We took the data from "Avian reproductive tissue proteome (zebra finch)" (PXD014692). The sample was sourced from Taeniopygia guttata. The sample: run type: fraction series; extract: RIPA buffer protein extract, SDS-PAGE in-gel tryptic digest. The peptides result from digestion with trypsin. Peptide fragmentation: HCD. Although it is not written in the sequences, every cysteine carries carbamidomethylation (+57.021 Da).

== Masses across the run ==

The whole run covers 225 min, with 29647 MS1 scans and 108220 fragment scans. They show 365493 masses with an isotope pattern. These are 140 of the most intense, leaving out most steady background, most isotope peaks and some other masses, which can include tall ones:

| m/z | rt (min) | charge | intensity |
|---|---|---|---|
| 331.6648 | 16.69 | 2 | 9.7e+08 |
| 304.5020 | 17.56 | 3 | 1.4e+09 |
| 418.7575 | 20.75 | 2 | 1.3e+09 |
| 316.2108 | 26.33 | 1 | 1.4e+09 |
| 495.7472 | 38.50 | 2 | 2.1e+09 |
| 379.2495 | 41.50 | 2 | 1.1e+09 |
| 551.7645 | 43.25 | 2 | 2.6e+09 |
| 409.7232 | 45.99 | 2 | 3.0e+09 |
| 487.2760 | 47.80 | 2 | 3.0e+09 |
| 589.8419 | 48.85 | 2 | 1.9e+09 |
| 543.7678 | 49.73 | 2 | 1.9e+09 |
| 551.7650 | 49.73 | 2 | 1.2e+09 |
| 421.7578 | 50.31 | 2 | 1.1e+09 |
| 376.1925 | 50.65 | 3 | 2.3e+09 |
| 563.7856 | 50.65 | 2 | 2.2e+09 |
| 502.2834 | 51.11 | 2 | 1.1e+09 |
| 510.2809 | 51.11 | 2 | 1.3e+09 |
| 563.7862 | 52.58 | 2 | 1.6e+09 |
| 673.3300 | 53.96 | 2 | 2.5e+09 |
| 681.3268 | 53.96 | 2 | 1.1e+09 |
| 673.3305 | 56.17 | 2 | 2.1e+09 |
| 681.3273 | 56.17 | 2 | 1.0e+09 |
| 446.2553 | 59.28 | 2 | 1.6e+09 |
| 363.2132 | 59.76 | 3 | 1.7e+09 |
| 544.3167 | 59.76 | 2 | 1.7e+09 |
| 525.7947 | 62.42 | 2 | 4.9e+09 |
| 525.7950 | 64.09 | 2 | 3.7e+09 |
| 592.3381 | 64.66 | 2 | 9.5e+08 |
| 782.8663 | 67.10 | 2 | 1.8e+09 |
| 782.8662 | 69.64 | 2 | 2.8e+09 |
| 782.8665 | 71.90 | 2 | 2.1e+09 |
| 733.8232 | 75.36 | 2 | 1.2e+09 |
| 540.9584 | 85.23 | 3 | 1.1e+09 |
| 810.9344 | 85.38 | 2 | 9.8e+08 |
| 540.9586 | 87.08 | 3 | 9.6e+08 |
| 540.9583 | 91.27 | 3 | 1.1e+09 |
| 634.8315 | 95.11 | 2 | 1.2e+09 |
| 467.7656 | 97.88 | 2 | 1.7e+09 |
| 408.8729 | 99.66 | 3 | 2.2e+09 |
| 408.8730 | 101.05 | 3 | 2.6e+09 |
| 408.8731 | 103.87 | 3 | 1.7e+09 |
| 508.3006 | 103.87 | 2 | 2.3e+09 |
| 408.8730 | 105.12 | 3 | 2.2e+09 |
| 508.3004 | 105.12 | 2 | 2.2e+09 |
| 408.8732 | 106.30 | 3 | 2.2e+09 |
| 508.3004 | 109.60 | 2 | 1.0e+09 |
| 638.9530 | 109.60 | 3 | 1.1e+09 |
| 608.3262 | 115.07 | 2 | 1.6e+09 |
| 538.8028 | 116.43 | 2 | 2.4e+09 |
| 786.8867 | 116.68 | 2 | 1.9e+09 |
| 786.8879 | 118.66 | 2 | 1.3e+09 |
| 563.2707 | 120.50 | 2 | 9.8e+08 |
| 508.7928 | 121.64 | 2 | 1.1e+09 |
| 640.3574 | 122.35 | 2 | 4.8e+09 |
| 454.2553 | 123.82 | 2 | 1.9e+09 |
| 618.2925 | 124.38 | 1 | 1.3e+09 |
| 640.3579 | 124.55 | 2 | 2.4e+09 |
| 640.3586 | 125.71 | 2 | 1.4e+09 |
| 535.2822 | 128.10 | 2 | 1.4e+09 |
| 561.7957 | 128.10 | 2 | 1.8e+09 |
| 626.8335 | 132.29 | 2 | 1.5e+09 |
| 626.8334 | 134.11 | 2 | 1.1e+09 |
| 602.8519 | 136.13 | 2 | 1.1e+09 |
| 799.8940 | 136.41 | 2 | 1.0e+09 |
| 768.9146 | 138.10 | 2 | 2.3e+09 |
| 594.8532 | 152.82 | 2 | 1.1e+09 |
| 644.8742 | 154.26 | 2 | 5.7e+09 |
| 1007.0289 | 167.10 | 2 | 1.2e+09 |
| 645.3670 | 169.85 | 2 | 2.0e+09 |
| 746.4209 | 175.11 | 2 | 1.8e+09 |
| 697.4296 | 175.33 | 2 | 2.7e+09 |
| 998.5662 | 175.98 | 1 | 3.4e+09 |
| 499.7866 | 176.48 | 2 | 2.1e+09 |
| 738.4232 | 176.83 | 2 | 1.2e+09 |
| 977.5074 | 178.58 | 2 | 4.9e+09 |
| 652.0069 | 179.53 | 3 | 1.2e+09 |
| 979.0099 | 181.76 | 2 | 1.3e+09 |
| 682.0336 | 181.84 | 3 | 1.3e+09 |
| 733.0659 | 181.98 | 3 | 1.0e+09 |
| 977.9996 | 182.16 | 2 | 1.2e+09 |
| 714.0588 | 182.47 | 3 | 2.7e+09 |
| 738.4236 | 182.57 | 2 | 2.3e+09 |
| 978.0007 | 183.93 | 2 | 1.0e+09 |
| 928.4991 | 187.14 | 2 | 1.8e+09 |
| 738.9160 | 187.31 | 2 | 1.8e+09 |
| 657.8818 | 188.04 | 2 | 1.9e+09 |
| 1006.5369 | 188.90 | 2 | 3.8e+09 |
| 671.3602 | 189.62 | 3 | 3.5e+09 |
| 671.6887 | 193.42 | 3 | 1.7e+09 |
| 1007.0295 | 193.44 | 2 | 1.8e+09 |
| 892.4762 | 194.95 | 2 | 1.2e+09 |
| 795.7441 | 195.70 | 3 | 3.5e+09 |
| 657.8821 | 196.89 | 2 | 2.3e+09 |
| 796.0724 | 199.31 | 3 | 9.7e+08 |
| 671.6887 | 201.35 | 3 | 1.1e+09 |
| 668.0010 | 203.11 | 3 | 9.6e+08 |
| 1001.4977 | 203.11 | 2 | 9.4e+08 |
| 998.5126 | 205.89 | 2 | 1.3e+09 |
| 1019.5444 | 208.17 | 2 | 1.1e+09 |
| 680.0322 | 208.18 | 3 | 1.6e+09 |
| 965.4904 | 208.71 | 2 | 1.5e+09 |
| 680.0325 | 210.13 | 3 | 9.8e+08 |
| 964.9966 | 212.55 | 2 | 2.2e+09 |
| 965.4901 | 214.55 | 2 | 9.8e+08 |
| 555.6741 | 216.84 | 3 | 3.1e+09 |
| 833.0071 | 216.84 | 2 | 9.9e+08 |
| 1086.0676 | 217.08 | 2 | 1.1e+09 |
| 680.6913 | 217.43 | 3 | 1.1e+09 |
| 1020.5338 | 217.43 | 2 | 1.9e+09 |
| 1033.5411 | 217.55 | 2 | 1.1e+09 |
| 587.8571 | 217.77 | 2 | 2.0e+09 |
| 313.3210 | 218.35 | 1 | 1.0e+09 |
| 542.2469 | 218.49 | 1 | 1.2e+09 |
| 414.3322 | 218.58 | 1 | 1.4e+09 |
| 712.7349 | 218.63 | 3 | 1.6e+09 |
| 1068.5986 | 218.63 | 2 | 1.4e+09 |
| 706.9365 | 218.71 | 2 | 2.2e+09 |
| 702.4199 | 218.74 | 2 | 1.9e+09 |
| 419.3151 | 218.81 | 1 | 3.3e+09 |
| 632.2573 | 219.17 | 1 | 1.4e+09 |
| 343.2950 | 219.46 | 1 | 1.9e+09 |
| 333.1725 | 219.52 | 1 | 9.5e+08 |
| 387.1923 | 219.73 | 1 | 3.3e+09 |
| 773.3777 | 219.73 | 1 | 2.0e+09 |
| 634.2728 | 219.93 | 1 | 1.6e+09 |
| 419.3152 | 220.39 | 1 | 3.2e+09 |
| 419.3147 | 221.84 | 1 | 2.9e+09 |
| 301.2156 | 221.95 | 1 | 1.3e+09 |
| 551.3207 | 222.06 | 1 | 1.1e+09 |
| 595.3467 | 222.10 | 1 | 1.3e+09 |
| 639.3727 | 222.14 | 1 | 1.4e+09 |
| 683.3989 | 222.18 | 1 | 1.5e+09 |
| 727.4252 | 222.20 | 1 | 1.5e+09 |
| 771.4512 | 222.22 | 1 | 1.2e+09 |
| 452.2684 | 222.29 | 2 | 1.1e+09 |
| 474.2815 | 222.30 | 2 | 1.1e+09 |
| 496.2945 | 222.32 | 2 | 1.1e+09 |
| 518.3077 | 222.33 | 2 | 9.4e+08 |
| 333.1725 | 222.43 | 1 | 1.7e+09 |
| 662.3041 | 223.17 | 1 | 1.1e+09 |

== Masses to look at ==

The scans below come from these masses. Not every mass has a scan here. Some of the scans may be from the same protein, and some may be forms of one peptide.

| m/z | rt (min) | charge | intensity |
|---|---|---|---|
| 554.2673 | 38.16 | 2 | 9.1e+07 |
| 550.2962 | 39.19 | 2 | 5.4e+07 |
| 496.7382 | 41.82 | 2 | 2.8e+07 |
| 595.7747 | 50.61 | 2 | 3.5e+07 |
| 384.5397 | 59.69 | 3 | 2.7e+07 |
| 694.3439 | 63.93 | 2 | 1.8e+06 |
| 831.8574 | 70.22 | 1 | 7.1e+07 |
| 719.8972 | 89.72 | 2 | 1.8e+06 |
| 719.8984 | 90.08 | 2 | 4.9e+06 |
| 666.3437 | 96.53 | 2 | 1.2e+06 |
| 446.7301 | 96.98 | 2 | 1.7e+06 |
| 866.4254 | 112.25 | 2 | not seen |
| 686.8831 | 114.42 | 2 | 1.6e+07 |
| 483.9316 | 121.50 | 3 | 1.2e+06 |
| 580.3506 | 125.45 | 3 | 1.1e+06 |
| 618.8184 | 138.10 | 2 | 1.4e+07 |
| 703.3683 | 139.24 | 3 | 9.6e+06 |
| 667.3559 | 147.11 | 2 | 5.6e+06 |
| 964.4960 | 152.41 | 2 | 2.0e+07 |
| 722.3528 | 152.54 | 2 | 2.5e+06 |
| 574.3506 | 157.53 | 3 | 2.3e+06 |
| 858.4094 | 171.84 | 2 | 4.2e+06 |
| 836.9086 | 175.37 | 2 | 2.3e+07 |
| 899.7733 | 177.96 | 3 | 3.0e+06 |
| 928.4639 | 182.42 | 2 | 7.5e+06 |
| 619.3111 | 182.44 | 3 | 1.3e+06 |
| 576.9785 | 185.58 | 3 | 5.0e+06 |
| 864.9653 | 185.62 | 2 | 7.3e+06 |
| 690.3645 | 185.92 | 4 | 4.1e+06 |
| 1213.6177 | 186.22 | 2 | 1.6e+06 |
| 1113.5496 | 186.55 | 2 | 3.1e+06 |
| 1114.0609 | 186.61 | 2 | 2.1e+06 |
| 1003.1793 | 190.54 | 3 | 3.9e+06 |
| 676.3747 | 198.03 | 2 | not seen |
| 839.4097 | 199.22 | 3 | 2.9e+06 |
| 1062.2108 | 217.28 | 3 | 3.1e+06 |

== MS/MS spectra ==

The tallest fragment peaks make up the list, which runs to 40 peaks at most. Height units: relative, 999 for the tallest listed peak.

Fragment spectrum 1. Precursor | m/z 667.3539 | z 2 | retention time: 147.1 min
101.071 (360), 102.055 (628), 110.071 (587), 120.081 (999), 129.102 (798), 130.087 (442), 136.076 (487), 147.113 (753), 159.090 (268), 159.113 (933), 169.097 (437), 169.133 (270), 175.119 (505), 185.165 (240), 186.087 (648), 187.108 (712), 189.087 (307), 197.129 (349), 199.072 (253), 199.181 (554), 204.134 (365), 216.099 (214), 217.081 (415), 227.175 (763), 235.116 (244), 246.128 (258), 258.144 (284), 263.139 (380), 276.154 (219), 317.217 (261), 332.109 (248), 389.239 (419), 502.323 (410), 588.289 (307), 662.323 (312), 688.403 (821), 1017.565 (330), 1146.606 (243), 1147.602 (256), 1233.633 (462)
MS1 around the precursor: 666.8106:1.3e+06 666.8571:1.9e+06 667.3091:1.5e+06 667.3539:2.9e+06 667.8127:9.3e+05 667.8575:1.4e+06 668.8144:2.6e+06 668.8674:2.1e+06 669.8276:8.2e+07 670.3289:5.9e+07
Explained peaks: y1+ (147.11), y2+ (276.15), y3+ (389.24), y4+ (502.32), y5+ (688.40), y8+ (1017.57), y9+ (1146.61), y10+ (1233.63), b2+ (187.11), y1-H2O+ (129.10), y1-NH3+ (130.09), y2-H2O+ (258.14), b2-H2O+ (169.10), a2+ (159.11), int SED (332.11), imm(E) (102.06), imm(W) (159.09), y9+ M+1 (1147.60)
Proposed sequence: VSEDTIWLLEK selected as M+1
Estimated probability: 99%
Protein: Ribosome-recycling factor, mitochondrial (MRRF, A0A674GCH3)

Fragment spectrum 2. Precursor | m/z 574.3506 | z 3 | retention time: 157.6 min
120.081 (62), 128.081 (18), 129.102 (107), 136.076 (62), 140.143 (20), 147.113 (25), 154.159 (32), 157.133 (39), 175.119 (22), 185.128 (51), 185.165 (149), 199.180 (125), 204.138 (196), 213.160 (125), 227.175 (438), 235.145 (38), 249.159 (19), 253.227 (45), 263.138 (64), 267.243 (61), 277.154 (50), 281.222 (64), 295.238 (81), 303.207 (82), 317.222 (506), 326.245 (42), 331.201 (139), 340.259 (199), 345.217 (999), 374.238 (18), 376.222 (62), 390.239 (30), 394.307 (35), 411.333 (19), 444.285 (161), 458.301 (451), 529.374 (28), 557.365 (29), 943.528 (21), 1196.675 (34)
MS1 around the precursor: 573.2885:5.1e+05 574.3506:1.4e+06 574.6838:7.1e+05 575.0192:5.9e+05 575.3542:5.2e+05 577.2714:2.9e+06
Explained peaks: y1+ (147.11), y3+ (374.24), y8+ (943.53), y11+ (1196.68), b2+ (185.13), y1-H2O+ (129.10), b6-NH3++ (303.21), a2+ (157.13)
Proposed sequence: IAIVKPGVPMEIVLNK
Estimated probability: 90%
Protein: Hypoxia up-regulated protein 1 (HYOU1, H0YP50)

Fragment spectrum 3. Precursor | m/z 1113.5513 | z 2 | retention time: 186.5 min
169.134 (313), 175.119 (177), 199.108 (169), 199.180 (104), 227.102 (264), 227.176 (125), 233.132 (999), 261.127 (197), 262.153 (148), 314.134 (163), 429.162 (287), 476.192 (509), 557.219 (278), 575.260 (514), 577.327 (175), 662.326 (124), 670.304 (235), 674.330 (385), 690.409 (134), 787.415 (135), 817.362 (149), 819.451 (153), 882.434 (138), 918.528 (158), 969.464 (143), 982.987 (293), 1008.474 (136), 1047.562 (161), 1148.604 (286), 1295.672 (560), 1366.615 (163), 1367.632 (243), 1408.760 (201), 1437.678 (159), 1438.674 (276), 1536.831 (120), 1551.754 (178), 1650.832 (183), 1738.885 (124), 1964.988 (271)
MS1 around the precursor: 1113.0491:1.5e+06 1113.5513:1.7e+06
Explained peaks: y5+ (577.33), y6+ (690.41), y7+ (819.45), y8+ (918.53), y9+ (1047.56), y10+ (1148.60), y11+ (1295.67), y12+ (1408.76), y13+ (1536.83), y15+ (1738.89), y17+ (1964.99), y17++ (982.99), b2+ (261.13), a2+ (233.13), int PE-CO (199.11), int PE (227.10), int PES (314.13), int PESD (429.16), int PESDQI (670.30)
Proposed sequence: M[Oxidation]IPESDQIFTEVELSTLEK selected as M+1
Estimated probability: 99%
Protein: Hypoxia up-regulated protein 1 (HYOU1, H0YP50)

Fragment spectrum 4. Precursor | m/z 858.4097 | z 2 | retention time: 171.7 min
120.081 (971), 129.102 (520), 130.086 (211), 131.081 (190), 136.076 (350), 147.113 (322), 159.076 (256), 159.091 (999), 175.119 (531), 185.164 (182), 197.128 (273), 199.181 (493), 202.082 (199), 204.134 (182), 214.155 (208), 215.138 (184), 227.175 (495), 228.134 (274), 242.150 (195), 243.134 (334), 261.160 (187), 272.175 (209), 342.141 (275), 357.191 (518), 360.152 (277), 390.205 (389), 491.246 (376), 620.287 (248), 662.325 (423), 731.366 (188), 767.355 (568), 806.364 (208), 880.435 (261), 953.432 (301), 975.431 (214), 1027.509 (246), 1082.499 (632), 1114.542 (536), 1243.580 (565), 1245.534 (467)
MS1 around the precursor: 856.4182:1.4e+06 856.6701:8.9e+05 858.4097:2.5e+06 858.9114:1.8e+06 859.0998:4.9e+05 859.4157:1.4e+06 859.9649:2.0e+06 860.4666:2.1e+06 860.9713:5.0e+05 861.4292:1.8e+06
Explained peaks: y1+ (147.11), y4+ (491.25), y5+ (620.29), y6+ (767.36), y7+ (880.44), y8+ (1027.51), y9+ (1114.54), y10+ (1243.58), b2+ (159.08), b4+ (360.15), y1-H2O+ (129.10), y1-NH3+ (130.09), b4-H2O+ (342.14), a2+ (131.08), int IFE (390.21), imm(F) (120.08)
Proposed sequence: SANSLESFIFETQDK
Estimated probability: 99%
Protein: Hypoxia up-regulated protein 1 (HYOU1, H0YP50)

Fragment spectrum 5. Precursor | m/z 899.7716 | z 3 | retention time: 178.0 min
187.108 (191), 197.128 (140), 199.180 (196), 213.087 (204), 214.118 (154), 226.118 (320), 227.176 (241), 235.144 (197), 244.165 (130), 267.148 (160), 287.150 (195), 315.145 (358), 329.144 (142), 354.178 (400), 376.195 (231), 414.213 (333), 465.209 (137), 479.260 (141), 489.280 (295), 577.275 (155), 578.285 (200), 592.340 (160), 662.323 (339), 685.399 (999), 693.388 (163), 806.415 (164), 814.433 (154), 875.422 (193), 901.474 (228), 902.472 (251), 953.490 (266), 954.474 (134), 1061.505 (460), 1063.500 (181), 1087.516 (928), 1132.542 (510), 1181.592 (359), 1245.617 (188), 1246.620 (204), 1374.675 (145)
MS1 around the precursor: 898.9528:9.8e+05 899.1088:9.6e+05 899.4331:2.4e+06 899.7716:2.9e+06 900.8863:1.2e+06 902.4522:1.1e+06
Explained peaks: y7+ (875.42), y9+ (1087.52), b4+ (479.26), b5+ (592.34), b6+ (693.39), b8+ (953.49), b10+ (1181.59), b7-H2O+ (806.42), int DVN (329.14)
Proposed sequence: LVHEITMELDVNDVPDLEEDELK selected as M+2
Estimated probability: 70%
Other candidates: LVHEITMELDVN[Deamidated]DVPDLEEDELK selected as M+1 (20%)
A deamidated peptide is hard to tell from a heavier isotope of the unmodified one.
Protein: Hypoxia up-regulated protein 1 (HYOU1, H0YP50)

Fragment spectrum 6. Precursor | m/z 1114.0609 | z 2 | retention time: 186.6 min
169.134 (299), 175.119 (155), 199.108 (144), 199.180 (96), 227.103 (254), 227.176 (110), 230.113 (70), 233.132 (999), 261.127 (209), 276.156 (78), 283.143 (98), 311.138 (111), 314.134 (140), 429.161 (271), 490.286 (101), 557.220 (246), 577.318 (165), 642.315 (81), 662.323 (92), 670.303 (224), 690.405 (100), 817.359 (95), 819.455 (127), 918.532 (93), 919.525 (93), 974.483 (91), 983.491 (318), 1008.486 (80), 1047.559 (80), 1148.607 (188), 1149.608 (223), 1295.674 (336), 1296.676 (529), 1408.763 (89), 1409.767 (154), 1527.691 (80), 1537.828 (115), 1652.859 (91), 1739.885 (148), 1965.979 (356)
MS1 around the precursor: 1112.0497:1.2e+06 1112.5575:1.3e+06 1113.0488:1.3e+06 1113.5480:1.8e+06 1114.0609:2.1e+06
Explained peaks: y2+ (276.16), y4+ (490.29), y5+ (577.32), y6+ (690.41), y7+ (819.46), y8+ (918.53), y9+ (1047.56), y10+ (1148.61), y11+ (1295.67), y12+ (1408.76), y13+ (1537.83), y14+ (1652.86), y15+ (1739.89), y17+ (1965.98), y17++ (983.49), b2+ (261.13), y17-H2O++ (974.48), a2+ (233.13), int PE-CO (199.11), int PE (227.10), int PES (314.13), int PESD (429.16), y10+ M+1 (1149.61), y11+ M+1 (1296.68), y12+ M+1 (1409.77)
Proposed sequence: M[Oxidation]IPESDQ[Deamidated]IFTEVELSTLEK selected as M+1
Estimated probability: 60%
Other candidates: M[Oxidation]IPESDQIFTEVELSTLEK selected as M+2 (30%)
A deamidated peptide is hard to tell from a heavier isotope of the unmodified one.
Protein: Hypoxia up-regulated protein 1 (HYOU1, H0YP50)

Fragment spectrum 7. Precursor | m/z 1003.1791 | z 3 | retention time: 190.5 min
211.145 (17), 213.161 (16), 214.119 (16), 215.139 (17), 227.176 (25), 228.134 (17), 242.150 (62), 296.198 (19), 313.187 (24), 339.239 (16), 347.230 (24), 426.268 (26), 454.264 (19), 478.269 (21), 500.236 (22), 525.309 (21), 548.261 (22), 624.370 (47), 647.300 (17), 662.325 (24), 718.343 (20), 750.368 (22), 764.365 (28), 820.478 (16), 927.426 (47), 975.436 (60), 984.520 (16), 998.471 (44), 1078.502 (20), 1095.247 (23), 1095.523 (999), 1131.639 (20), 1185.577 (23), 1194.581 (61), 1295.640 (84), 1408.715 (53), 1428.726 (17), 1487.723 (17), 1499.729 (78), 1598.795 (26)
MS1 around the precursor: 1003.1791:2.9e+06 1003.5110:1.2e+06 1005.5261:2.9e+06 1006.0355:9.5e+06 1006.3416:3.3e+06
Explained peaks: y6+ (764.37), y7+ (927.43), y8+ (998.47), y9+ (1095.52), y9++ (548.26), y10+ (1194.58), y11+ (1295.64), y12+ (1408.72), b3+ (242.15), b5+ (500.24), b6+ (647.30), b7+ (718.34), b9+ (975.44), b11+ (1185.58), b14+ (1499.73), b14++ (750.37), b15+ (1598.80), y9-NH3+ (1078.50), int PI (211.15), int VI (213.16), int IT (215.14), int PIK (339.24), int PIKD (454.26), int PIKDAV (624.37)
Proposed sequence: GLAEEFAEQPIKDAVITVPAYFNQAER selected as M+1
Estimated probability: 99%
Protein: Hypoxia up-regulated protein 1 (HYOU1, H0YP50)

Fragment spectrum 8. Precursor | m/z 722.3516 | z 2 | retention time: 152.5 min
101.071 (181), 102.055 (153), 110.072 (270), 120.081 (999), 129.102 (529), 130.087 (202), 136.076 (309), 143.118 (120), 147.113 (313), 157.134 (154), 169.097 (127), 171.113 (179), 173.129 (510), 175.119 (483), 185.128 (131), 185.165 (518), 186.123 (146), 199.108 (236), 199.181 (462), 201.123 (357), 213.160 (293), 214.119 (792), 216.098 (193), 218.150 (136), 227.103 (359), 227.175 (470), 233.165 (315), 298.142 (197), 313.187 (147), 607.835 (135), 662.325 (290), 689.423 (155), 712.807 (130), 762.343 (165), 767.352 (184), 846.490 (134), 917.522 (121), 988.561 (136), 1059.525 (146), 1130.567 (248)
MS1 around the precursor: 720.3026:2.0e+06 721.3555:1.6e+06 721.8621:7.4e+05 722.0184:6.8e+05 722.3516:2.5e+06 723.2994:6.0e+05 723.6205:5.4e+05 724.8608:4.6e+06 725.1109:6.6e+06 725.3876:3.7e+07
Explained peaks: y1+ (147.11), y6+ (767.35), b2+ (201.12), y1-H2O+ (129.10), y1-NH3+ (130.09), a2+ (173.13), imm(Q) (101.07), imm(E) (102.06), imm(F) (120.08)
Proposed sequence: SLESFIFETQDK
Estimated probability: 40%
Other candidates: something else (60%)
Protein: Hypoxia up-regulated protein 1 (HYOU1, H0YP50), if the peptide is right

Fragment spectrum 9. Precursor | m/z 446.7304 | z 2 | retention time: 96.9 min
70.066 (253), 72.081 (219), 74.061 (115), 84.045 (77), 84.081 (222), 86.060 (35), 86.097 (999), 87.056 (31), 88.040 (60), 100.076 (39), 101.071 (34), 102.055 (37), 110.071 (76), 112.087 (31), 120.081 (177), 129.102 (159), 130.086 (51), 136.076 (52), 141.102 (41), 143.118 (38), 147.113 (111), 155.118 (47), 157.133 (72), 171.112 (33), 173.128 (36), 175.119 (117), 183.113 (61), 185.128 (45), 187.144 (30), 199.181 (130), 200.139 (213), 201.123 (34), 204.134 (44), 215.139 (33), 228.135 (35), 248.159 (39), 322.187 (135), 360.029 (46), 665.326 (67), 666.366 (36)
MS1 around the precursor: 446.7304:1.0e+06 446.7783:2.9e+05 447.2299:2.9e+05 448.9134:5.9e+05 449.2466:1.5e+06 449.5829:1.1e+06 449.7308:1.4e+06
Explained peaks: none made
Proposed sequence: none found

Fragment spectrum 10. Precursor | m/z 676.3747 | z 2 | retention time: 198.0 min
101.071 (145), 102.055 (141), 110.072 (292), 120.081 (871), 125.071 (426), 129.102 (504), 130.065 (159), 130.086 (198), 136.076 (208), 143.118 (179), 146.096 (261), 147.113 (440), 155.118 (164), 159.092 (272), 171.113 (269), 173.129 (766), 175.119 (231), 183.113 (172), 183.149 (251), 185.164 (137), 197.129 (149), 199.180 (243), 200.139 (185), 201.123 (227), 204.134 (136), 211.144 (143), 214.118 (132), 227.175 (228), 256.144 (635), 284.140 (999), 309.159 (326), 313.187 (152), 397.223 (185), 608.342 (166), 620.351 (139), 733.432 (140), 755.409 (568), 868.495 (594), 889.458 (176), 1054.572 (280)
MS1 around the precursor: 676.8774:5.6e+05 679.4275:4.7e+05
Explained peaks: y1+ (147.11), y5+ (608.34), y6+ (755.41), y7+ (868.50), y8+ (1054.57), b2+ (201.12), y1-H2O+ (129.10), y1-NH3+ (130.09), b2-H2O+ (183.11), a2+ (173.13), int LPW (397.22), imm(F) (120.08), imm(W) (159.09)
Proposed sequence: SLPWIFTFNVK
Estimated probability: 99%
Protein: Erythrocyte membrane protein band 4.1 like 2 (EPB41L2, H0ZN80)

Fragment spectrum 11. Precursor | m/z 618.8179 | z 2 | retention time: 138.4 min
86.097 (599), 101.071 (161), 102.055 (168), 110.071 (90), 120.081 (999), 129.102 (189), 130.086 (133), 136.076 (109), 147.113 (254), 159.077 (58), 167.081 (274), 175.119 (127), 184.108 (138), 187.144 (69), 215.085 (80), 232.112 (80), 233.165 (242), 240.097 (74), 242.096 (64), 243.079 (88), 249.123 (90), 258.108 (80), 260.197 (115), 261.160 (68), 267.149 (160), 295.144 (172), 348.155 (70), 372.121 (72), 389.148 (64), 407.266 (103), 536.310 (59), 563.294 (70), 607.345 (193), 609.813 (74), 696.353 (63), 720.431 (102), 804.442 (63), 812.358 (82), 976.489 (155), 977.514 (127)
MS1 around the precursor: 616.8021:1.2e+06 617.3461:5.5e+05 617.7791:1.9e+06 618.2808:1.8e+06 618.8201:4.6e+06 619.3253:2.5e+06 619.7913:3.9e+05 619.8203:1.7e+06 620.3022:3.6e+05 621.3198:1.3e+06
Explained peaks: y1+ (175.12), y5+ (563.29), y8+ (804.44), y10+ (976.49), b2+ (261.16), a2+ (233.17), p-H2O++ (609.81), imm(L/I) (86.10), imm(F) (120.08)
Proposed sequence: LFGDGALGMSIR
Estimated probability: 45%
Other candidates: something else (55%)
Protein: Hypoxia up-regulated protein 1 (HYOU1, H0YP50), if the peptide is right

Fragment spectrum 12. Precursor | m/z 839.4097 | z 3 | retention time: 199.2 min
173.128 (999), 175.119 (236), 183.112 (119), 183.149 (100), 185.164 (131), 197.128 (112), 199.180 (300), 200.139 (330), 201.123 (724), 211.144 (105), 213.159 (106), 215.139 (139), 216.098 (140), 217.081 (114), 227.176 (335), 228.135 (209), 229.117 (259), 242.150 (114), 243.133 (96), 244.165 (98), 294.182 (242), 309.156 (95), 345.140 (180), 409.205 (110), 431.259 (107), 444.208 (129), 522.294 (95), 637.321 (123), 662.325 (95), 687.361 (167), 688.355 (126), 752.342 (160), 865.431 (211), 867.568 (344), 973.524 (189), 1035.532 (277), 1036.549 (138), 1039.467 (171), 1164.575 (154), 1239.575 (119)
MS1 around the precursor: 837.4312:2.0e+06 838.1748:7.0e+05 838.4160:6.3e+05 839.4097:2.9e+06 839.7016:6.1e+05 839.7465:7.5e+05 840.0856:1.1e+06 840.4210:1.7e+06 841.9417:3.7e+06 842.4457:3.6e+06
Explained peaks: y2+ (294.18), y3+ (409.21), y4+ (522.29), y5+ (637.32), y6+ (752.34), y7+ (865.43), y9+ (1035.53), y10+ (1164.58), b2+ (201.12), b12+ (1239.58), b2-H2O+ (183.11), a2+ (173.13), int VL-CO (185.16), int LL-CO (199.18), int VL (213.16), int IE-CO (215.14), int LL (227.18), int LD (229.12), int QI (242.15), int IE (243.13)
Proposed sequence: TVLSANADHMAQIEGLLDDIDFK
Estimated probability: 90%
Protein: Hypoxia up-regulated protein 1 (HYOU1, H0YP50)

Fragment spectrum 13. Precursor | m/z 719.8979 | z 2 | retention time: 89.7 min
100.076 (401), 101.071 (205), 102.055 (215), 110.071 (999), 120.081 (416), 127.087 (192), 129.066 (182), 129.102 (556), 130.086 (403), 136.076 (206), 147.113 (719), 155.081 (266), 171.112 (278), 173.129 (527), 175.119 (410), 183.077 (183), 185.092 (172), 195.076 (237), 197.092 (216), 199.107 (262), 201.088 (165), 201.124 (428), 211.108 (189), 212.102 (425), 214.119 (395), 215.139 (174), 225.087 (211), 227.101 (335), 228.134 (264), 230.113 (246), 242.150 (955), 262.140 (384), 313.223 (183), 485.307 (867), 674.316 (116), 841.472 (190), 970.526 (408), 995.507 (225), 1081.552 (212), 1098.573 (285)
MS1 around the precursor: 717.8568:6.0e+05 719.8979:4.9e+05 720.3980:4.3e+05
Explained peaks: y1+ (147.11), y5+ (485.31), y8+ (841.47), y9+ (970.53), y10+ (1098.57), b2+ (129.07), b3+ (242.15), y1-H2O+ (129.10), y1-NH3+ (130.09), y10-NH3+ (1081.55), a2+ (101.07), imm(E) (102.06)
Proposed sequence: AGIVQEDIQPAGLK
Estimated probability: 99%
Protein: Small integral membrane protein 20 (SMIM20, H0ZG32)

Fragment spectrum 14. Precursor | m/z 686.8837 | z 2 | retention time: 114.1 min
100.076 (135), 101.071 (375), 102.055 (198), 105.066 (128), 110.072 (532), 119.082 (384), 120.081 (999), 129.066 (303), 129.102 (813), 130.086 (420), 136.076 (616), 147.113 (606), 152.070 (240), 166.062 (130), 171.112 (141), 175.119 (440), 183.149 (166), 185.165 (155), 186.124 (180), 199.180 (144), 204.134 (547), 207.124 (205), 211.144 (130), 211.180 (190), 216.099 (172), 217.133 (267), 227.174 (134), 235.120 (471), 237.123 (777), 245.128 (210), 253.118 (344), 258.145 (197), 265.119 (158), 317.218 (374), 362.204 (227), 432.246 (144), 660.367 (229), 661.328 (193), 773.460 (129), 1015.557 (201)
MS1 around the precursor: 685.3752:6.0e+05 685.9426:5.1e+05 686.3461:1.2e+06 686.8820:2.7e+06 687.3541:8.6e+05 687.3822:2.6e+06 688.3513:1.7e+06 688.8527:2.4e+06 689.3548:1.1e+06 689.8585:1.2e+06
Explained peaks: y1+ (147.11), y3+ (362.20), y6+ (660.37), y7+ (773.46), y9+ (1015.56), b2+ (245.13), y1-H2O+ (129.10), y1-NH3+ (130.09), y2-NH3+ (258.15), a2+ (217.13), imm(Q) (101.07), imm(F) (120.08)
Proposed sequence: FPLNQLGQISQK
Estimated probability: 99%
Protein: Ribosome-recycling factor, mitochondrial (MRRF, A0A674GCH3)

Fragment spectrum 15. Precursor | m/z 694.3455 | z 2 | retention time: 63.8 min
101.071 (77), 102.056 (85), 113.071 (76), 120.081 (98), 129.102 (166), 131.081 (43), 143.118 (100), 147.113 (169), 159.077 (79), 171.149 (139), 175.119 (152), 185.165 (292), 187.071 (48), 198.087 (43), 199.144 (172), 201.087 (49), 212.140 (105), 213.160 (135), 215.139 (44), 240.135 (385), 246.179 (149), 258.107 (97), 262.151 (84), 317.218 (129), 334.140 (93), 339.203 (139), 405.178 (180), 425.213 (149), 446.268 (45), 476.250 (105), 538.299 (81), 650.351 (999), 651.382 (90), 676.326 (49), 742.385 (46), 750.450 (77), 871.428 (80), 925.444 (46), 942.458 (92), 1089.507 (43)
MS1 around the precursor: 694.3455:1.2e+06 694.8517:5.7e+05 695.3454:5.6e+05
Explained peaks: y1+ (175.12), y2+ (262.15), y3+ (425.21), y4+ (538.30), y5+ (651.38), y6+ (750.45), b2+ (159.08), b3-H2O+ (198.09), a2+ (131.08)
Proposed sequence: GTGSSTM[Oxidation]VLLYSR
Estimated probability: 99%
Protein: Prostaglandin-H2 D-isomerase (C8G, A0A674H4W7)

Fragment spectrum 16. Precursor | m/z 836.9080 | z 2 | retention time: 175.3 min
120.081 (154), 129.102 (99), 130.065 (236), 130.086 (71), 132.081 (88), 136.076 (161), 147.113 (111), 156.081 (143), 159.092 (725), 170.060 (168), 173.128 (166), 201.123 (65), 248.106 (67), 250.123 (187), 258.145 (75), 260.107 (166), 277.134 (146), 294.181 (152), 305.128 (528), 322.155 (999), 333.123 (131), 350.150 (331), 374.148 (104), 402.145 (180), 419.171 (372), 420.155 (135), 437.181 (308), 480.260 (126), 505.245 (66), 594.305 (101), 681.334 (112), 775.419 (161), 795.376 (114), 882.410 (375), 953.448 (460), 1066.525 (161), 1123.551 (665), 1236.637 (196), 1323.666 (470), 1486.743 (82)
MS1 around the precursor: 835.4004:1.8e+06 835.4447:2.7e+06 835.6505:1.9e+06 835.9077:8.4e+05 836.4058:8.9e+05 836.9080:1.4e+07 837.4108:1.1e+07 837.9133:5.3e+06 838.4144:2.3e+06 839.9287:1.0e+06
Explained peaks: y1+ (147.11), y2+ (294.18), y3+ (480.26), y4+ (594.31), y5+ (681.33), y6+ (795.38), y7+ (882.41), y8+ (953.45), y9+ (1066.53), y10+ (1123.55), y11+ (1236.64), y12+ (1323.67), y13+ (1486.74), b2+ (350.15), b3+ (437.18), y1-H2O+ (129.10), y1-NH3+ (130.09), b3-H2O+ (419.17), a2+ (322.16), int SI-CO (173.13), int SI (201.12), int SIG (258.15), imm(F) (120.08), imm(Y) (136.08), imm(W) (159.09)
Proposed sequence: WYSIGLASNSNWFK
Estimated probability: 99%
Protein: Prostaglandin-H2 D-isomerase (C8G, A0A674H4W7)

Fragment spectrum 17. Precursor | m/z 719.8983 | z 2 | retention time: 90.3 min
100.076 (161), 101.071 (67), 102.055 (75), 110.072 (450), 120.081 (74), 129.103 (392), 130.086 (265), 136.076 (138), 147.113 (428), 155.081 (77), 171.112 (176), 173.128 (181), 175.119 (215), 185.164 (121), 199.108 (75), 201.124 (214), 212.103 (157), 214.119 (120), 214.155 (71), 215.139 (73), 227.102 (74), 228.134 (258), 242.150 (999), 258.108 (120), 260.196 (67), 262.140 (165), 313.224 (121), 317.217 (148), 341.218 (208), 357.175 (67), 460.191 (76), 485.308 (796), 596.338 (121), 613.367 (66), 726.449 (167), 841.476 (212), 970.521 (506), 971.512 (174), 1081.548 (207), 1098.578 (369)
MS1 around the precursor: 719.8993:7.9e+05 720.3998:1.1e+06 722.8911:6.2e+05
Same precursor as scan 13. Recurring here: scan 13's b3+, y1+, y5+, y8+, y9+ and y10+.
Explained peaks: y1+ (147.11), y2+ (260.20), y3+ (317.22), y5+ (485.31), y6+ (613.37), y7+ (726.45), y8+ (841.48), y9+ (970.52), y10+ (1098.58), b3+ (242.15), b4+ (341.22), y1-H2O+ (129.10), y1-NH3+ (130.09), y6-NH3+ (596.34), y10-NH3+ (1081.55), a2+ (101.07), a3+ (214.16), a4+ (313.22), int GI (171.11), int VQ (228.13), int QE (258.11), int VQE (357.18), imm(E) (102.06)
Proposed sequence: AGIVQEDIQPAGLK
Estimated probability: 99%
Protein: Small integral membrane protein 20 (SMIM20, H0ZG32)

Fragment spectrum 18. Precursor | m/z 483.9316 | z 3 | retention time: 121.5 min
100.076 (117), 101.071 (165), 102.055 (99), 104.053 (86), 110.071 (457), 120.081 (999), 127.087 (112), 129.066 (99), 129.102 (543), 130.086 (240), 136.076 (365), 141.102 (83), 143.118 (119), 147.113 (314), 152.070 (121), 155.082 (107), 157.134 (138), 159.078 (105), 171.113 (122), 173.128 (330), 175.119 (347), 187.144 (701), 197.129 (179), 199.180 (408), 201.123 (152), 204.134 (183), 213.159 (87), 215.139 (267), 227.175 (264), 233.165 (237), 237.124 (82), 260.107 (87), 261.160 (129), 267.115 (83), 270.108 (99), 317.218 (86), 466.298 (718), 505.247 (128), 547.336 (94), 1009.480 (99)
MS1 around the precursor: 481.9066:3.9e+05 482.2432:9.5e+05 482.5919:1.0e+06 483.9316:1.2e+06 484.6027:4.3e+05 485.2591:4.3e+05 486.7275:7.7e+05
Explained peaks: y1+ (175.12), y8+ (1009.48), y8++ (505.25), b2+ (215.14), b2-H2O+ (197.13), a2+ (187.14), imm(E) (102.06), imm(H) (110.07)
Proposed sequence: TLILPGHEDWIR
Estimated probability: 90%
Protein: Elongator complex protein 2 (ELP2, H0ZE19)

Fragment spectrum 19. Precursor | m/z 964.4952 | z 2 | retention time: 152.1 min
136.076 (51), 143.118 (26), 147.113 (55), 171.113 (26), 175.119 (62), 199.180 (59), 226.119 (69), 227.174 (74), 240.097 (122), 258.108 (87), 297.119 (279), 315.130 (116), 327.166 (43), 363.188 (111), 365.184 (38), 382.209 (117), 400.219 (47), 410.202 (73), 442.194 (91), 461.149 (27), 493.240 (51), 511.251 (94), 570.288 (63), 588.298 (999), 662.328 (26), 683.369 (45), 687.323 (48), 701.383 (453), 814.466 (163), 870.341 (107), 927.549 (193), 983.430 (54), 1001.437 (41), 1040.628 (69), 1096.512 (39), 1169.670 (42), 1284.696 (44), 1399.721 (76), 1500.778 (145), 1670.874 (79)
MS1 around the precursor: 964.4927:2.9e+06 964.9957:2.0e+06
Explained peaks: y1+ (147.11), y3+ (363.19), y5+ (588.30), y6+ (701.38), y7+ (814.47), y8+ (927.55), y9+ (1040.63), y10+ (1169.67), y11+ (1284.70), y12+ (1399.72), y13+ (1500.78), y15+ (1670.87), b2+ (258.11), b3+ (315.13), b9+ (1001.44), y5-H2O+ (570.29), y6-H2O+ (683.37), b2-H2O+ (240.10), b3-H2O+ (297.12), b4-H2O+ (410.20), b5-H2O+ (511.25), b8-H2O+ (870.34), b9-H2O+ (983.43), b10-H2O+ (1096.51), int GL-CO (143.12), int GL (171.11), int IL-CO (199.18), int PQ (226.12), int IL (227.17), int PQT (327.17), int QGLT (400.22), int PQTD (442.19), int TDDE (461.15)
Proposed sequence: EQGLTDDEILILPQTDK
Estimated probability: 99%
Protein: Prostaglandin-H2 D-isomerase (C8G, A0A674H4W7)

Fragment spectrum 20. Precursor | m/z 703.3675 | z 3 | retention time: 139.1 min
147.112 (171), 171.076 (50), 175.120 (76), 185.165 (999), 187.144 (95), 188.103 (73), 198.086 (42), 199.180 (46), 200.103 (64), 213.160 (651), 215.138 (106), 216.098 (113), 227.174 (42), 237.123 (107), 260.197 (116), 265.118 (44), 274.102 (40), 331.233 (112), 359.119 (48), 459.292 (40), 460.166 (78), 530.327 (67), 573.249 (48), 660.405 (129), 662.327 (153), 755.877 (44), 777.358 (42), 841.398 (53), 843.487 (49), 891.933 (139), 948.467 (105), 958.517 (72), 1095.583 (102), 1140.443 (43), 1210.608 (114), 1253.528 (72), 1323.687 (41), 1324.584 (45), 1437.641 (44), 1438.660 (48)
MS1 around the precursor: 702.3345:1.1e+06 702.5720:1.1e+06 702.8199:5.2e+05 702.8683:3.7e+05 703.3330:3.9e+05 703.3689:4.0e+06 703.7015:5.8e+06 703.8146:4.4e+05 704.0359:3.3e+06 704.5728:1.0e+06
Explained peaks: y1+ (147.11), y2+ (260.20), y3+ (331.23), y4+ (459.29), y5+ (530.33), y8+ (843.49), y9+ (958.52), y10+ (1095.58), y11+ (1210.61), y12+ (1323.69), y16++ (841.40), y17++ (891.93), y18++ (948.47), b2+ (213.16), a2+ (185.17), int IT-CO (187.14), int AQ (200.10), int IT (215.14), int TGD (274.10), int GDAD (359.12)
Proposed sequence: IVITGDADIDHDEALAQAIK
Estimated probability: 99%
Protein: Erythrocyte membrane protein band 4.1 like 2 (EPB41L2, H0ZN80)

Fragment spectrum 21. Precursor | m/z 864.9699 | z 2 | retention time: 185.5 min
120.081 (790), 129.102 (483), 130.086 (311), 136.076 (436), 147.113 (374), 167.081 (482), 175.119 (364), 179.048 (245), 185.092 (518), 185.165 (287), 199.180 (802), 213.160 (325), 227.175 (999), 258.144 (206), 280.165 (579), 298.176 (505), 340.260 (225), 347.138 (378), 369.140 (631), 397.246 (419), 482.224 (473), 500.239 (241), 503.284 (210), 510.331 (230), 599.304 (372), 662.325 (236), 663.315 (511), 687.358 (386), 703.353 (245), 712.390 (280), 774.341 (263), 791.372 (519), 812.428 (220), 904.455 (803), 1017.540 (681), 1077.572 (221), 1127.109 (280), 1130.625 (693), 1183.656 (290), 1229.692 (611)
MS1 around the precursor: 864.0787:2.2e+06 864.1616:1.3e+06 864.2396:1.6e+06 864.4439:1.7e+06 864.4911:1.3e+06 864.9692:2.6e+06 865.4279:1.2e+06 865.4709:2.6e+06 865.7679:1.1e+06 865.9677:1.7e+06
Explained peaks: y1+ (147.11), y4+ (503.28), y5+ (663.32), y6+ (791.37), y7+ (904.46), y8+ (1017.54), y9+ (1130.63), y10+ (1229.69), b5+ (500.24), b6+ (599.30), b7+ (712.39), y1-H2O+ (129.10), y1-NH3+ (130.09), y2-NH3+ (258.14), y6-NH3+ (774.34), b4-H2O+ (369.14), b5-H2O+ (482.22), int PS-H2O (167.08), int PS (185.09), int IV-CO (185.17), int LL-CO (199.18), int IV (213.16), int LL (227.18), int PSI-H2O (280.17), int PSI (298.18), int LLL (340.26), int PSIV (397.25), int PSIVL (510.33)
Proposed sequence: SDPSIVLLLQCDIQK
Estimated probability: 90%
Protein: Visinin-like protein 1 (VSNL1, H0ZSA3)

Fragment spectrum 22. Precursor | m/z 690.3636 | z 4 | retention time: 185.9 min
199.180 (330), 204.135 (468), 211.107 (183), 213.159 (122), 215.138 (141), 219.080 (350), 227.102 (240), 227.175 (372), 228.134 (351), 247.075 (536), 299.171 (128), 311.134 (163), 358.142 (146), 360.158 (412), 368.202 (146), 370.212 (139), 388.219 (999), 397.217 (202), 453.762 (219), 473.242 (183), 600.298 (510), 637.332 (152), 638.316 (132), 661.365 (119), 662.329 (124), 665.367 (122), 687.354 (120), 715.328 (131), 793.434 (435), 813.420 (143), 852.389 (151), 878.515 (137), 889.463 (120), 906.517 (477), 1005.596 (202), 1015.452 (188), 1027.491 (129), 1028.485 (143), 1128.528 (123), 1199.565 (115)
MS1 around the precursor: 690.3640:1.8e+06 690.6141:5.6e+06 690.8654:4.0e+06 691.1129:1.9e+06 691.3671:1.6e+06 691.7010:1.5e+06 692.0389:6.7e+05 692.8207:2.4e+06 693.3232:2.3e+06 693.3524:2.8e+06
Explained peaks: y2+ (204.14), y4+ (388.22), y6+ (600.30), y7+ (715.33), y8+ (852.39), y9+ (1015.45), y10+ (1128.53), y11+ (1199.57), b4+ (368.20), b7+ (665.37), b8+ (793.43), b8++ (397.22), b9+ (906.52), b9++ (453.76), b10+ (1005.60), y4-H2O+ (370.21), int LV (213.16), int VQ (228.13), int QAV (299.17)
Proposed sequence: GPGRPSLQLVQQAVQALYHDPDPSGK
Estimated probability: 99%
Protein: Transportin-3 (TNPO3, A0A674GXN0)

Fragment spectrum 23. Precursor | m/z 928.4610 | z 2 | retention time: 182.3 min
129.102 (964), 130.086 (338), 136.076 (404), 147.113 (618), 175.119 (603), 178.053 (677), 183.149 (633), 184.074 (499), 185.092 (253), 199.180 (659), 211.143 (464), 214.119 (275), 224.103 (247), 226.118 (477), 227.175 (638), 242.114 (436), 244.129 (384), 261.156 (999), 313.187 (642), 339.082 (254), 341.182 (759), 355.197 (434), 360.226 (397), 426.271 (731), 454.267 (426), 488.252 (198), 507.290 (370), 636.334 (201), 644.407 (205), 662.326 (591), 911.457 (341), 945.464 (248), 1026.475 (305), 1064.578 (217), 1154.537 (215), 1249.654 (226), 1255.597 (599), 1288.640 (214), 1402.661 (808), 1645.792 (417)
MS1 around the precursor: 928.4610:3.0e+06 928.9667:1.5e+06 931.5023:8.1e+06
Explained peaks: y1+ (147.11), y2+ (261.16), y3+ (360.23), y4+ (507.29), y5+ (636.33), y7+ (911.46), y8+ (1026.48), y9+ (1154.54), y10+ (1255.60), y11+ (1402.66), y14+ (1645.79), b2+ (211.14), b4+ (355.20), b5+ (454.27), b9+ (945.46), y1-H2O+ (129.10), y1-NH3+ (130.09), y2-NH3+ (244.13), a2+ (183.15), a5+ (426.27), int PS (185.09), int VN (214.12), int PSG-H2O (224.10), int PSG (242.11), int PSGV (341.18), int PSGVF (488.25)
Proposed sequence: LPSGVFTQDFQEFVNK
Estimated probability: 99%
Protein: Dual specificity mitogen-activated protein kinase kinase 2 (MAP2K2, H0YRW2)

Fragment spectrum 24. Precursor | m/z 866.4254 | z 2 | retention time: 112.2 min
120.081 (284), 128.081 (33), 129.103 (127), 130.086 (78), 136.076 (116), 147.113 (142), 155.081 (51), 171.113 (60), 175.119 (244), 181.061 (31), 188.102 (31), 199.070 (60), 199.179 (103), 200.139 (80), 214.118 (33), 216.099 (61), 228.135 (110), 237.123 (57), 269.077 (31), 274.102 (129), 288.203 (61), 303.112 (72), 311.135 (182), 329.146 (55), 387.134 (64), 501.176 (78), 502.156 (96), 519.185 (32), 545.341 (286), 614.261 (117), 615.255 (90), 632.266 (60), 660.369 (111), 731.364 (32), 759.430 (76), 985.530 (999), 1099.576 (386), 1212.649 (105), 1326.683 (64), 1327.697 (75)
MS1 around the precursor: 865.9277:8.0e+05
Explained peaks: y1+ (175.12), y2+ (288.20), y5+ (545.34), y6+ (660.37), y7+ (759.43), y9+ (985.53), y10+ (1099.58), y11+ (1212.65), y12+ (1326.68), b3+ (274.10), b5+ (519.19), b6+ (632.27), b2-H2O+ (199.07), b4-H2O+ (387.13), b5-H2O+ (501.18), b5-NH3+ (502.16), b6-H2O+ (614.26), b6-NH3+ (615.26), int NL-CO (200.14), int NL (228.14), int GMN (303.11), y12+ M+1 (1327.70)
Proposed sequence: ESGMNLNPEVDGTVIR selected as M+1
Estimated probability: 99%
Protein: Ribosome-recycling factor, mitochondrial (MRRF, A0A674GCH3)

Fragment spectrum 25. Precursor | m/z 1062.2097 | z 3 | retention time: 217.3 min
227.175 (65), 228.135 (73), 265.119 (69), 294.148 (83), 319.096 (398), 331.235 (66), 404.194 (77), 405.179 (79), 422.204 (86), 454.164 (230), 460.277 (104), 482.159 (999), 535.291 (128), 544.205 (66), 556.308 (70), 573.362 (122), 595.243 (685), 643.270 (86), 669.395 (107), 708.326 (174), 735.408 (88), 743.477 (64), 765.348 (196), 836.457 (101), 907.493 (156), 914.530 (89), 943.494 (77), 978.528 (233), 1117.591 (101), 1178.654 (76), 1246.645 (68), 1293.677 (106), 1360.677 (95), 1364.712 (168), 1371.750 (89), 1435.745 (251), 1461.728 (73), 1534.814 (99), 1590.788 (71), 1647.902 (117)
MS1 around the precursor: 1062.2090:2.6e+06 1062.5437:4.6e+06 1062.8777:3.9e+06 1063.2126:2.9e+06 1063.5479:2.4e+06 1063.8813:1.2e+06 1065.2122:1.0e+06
Explained peaks: y3+ (331.24), y4+ (460.28), y5+ (573.36), y7+ (743.48), y10+ (1117.59), y11+ (1246.65), y12+ (1360.68), y13+ (1461.73), y14+ (1590.79), b6+ (556.31), b7+ (669.40)
Proposed sequence: VNISAALVEDIINLEETNEDMQAVIEALK
Estimated probability: 90%
Protein: Ribosome-recycling factor, mitochondrial (MRRF, A0A674GCH3)

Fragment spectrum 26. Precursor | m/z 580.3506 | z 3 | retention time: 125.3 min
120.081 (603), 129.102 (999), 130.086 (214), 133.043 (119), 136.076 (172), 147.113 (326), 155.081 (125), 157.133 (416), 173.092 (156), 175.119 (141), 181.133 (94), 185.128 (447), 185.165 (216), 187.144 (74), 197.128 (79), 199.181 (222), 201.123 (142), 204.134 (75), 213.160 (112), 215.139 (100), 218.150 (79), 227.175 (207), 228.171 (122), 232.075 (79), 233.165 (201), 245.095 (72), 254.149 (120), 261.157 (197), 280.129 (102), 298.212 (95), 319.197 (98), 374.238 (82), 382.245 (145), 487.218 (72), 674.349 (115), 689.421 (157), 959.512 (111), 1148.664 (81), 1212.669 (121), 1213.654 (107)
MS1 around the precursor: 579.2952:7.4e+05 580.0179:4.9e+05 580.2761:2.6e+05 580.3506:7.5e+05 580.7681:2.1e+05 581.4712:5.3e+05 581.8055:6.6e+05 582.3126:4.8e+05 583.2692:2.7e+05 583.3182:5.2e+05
Explained peaks: y1+ (147.11), y2+ (261.16), y3+ (374.24), y8+ (959.51), y11+ (1212.67), b2+ (185.13), b3+ (298.21), y1-H2O+ (129.10), y1-NH3+ (130.09), y11-CH4SO+ (1148.66), a2+ (157.13), int PGV (254.15), int VKPG (382.25), int PM[Oxidation]EI (487.22)
Proposed sequence: IAIVKPGVPM[Oxidation]EIVLNK selected as M+2
Estimated probability: 85%
Other candidates: something else (15%)
Protein: Hypoxia up-regulated protein 1 (HYOU1, H0YP50)

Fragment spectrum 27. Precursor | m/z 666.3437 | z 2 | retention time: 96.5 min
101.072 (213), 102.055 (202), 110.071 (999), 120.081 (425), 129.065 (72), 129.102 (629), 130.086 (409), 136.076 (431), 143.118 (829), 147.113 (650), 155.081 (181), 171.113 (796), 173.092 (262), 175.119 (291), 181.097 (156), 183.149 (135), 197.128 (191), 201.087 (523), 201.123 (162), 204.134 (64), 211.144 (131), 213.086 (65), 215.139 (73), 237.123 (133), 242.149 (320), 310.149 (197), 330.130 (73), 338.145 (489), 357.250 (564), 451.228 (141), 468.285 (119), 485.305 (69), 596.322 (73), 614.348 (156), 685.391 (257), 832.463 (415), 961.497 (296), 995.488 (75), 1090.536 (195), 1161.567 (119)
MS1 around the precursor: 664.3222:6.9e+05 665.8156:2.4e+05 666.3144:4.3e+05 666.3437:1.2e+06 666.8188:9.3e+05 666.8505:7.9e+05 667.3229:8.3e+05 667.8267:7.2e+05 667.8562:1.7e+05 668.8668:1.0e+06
Explained peaks: y1+ (147.11), y3+ (357.25), y4+ (485.31), y5+ (614.35), y6+ (685.39), y7+ (832.46), y8+ (961.50), y9+ (1090.54), y10+ (1161.57), b2+ (171.11), b3+ (242.15), y1-H2O+ (129.10), y1-NH3+ (130.09), y4-NH3+ (468.29), a2+ (143.12), int AE-CO (173.09), int PI-CO (183.15), int AE (201.09), int PI (211.14), int AEE (330.13), imm(Q) (101.07), imm(E) (102.06), imm(F) (120.08)
Proposed sequence: GLAEEFAEQPIK
Estimated probability: 99%
Protein: Hypoxia up-regulated protein 1 (HYOU1, H0YP50)

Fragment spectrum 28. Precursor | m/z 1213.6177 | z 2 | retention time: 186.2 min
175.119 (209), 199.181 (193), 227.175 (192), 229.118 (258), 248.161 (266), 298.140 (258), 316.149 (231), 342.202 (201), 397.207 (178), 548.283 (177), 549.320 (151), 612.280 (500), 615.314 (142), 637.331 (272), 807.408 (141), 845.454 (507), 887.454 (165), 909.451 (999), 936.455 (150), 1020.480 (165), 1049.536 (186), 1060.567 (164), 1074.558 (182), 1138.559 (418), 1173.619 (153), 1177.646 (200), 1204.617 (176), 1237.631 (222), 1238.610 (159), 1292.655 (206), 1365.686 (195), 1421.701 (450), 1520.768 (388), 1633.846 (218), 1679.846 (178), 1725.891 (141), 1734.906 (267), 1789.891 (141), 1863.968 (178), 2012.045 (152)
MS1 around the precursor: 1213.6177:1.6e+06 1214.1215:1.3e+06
Explained peaks: y2+ (248.16), y5+ (549.32), y7+ (807.41), y8+ (936.46), y9+ (1049.54), y10+ (1177.65), y11+ (1292.66), y12+ (1421.70), y13+ (1520.77), y14+ (1633.85), y15+ (1734.91), y16+ (1863.97), b2+ (229.12), b3+ (316.15), b3-H2O+ (298.14), b4-H2O+ (397.21), b8-H2O+ (887.45), p-NH3++ (1204.62), int LVE (342.20)
Proposed sequence: VESVFETLVEDKLEEESTLTK selected as M+1
Estimated probability: 99%
Protein: Hypoxia up-regulated protein 1 (HYOU1, H0YP50)

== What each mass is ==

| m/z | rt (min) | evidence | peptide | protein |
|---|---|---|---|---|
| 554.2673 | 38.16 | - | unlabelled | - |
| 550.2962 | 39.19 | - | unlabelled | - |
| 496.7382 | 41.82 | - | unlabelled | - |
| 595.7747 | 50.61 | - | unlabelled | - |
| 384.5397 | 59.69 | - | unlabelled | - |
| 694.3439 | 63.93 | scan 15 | GTGSSTM[Oxidation]VLLYSR | C8G |
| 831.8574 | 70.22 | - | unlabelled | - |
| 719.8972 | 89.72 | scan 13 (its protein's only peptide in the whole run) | AGIVQEDIQPAGLK | SMIM20 (rests on one peptide) |
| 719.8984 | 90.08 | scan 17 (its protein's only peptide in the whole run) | AGIVQEDIQPAGLK | SMIM20 (rests on one peptide) |
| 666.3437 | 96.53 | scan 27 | GLAEEFAEQPIK | HYOU1 |
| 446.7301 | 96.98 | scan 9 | unlabelled | - |
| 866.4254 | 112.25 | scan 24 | ESGMNLNPEVDGTVIR selected as M+1 | MRRF |
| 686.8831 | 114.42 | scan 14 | FPLNQLGQISQK | MRRF |
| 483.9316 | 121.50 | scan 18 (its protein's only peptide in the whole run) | TLILPGHEDWIR | ELP2 (rests on one peptide) |
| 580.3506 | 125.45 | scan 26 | IAIVKPGVPM[Oxidation]EIVLNK selected as M+2 | HYOU1 |
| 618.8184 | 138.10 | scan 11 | LFGDGALGMSIR (only a guess) | HYOU1, if the peptide is right |
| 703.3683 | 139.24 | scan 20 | IVITGDADIDHDEALAQAIK | EPB41L2 |
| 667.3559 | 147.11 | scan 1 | VSEDTIWLLEK selected as M+1 | MRRF |
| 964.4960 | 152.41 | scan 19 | EQGLTDDEILILPQTDK | C8G |
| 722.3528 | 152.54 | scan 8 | SLESFIFETQDK (only a guess) | HYOU1, if the peptide is right |
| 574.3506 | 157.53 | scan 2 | IAIVKPGVPMEIVLNK | HYOU1 |
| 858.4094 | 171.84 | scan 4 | SANSLESFIFETQDK | HYOU1 |
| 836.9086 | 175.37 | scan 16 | WYSIGLASNSNWFK | C8G |
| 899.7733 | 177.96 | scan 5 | LVHEITMELDVNDVPDLEEDELK selected as M+2 (uncertain) | HYOU1 |
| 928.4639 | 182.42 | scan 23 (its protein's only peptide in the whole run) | LPSGVFTQDFQEFVNK | MAP2K2 (rests on one peptide) |
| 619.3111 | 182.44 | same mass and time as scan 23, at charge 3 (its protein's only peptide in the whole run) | LPSGVFTQDFQEFVNK | MAP2K2 (rests on one peptide) |
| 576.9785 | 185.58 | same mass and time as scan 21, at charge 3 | SDPSIVLLLQCDIQK | VSNL1 |
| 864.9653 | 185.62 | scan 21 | SDPSIVLLLQCDIQK | VSNL1 |
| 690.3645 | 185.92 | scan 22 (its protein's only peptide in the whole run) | GPGRPSLQLVQQAVQALYHDPDPSGK | TNPO3 (rests on one peptide) |
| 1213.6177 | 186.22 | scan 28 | VESVFETLVEDKLEEESTLTK selected as M+1 | HYOU1 |
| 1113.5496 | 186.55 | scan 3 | M[Oxidation]IPESDQIFTEVELSTLEK selected as M+1 | HYOU1 |
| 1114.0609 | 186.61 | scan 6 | M[Oxidation]IPESDQ[Deamidated]IFTEVELSTLEK selected as M+1 (uncertain) | HYOU1 |
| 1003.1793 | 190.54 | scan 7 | GLAEEFAEQPIKDAVITVPAYFNQAER selected as M+1 | HYOU1 |
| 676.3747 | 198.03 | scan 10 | SLPWIFTFNVK | EPB41L2 |
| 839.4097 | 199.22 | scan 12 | TVLSANADHMAQIEGLLDDIDFK | HYOU1 |
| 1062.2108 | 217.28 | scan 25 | VNISAALVEDIINLEETNEDMQAVIEALK | MRRF |

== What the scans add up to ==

- Scans 1, 14, 24 and 25: 4 peptides of Ribosome-recycling factor, mitochondrial (MRRF, A0A674GCH3). These scans cover residues 69-97, 125-136, 161-176 and 223-233 of its 259 residues.
- Scans 2, 3, 4, 5, 6, 7, 12, 26, 27 and 28: 8 peptides of Hypoxia up-regulated protein 1 (HYOU1, H0YP50). These scans cover residues 38-53, 150-176, 306-328, 544-564, 693-715, 737-751 and 839-857 of its 903 residues. Scans 8 and 11 may belong here too.
- Scans 10 and 20: 2 peptides of Erythrocyte membrane protein band 4.1 like 2 (EPB41L2, H0ZN80). These scans cover residues 275-285 and 1001-1020 of its 1048 residues.
- Scans 15, 16 and 19: 3 peptides of Prostaglandin-H2 D-isomerase (C8G, A0A674H4W7). These scans cover residues 60-73, 155-167 and 185-201 of its 207 residues.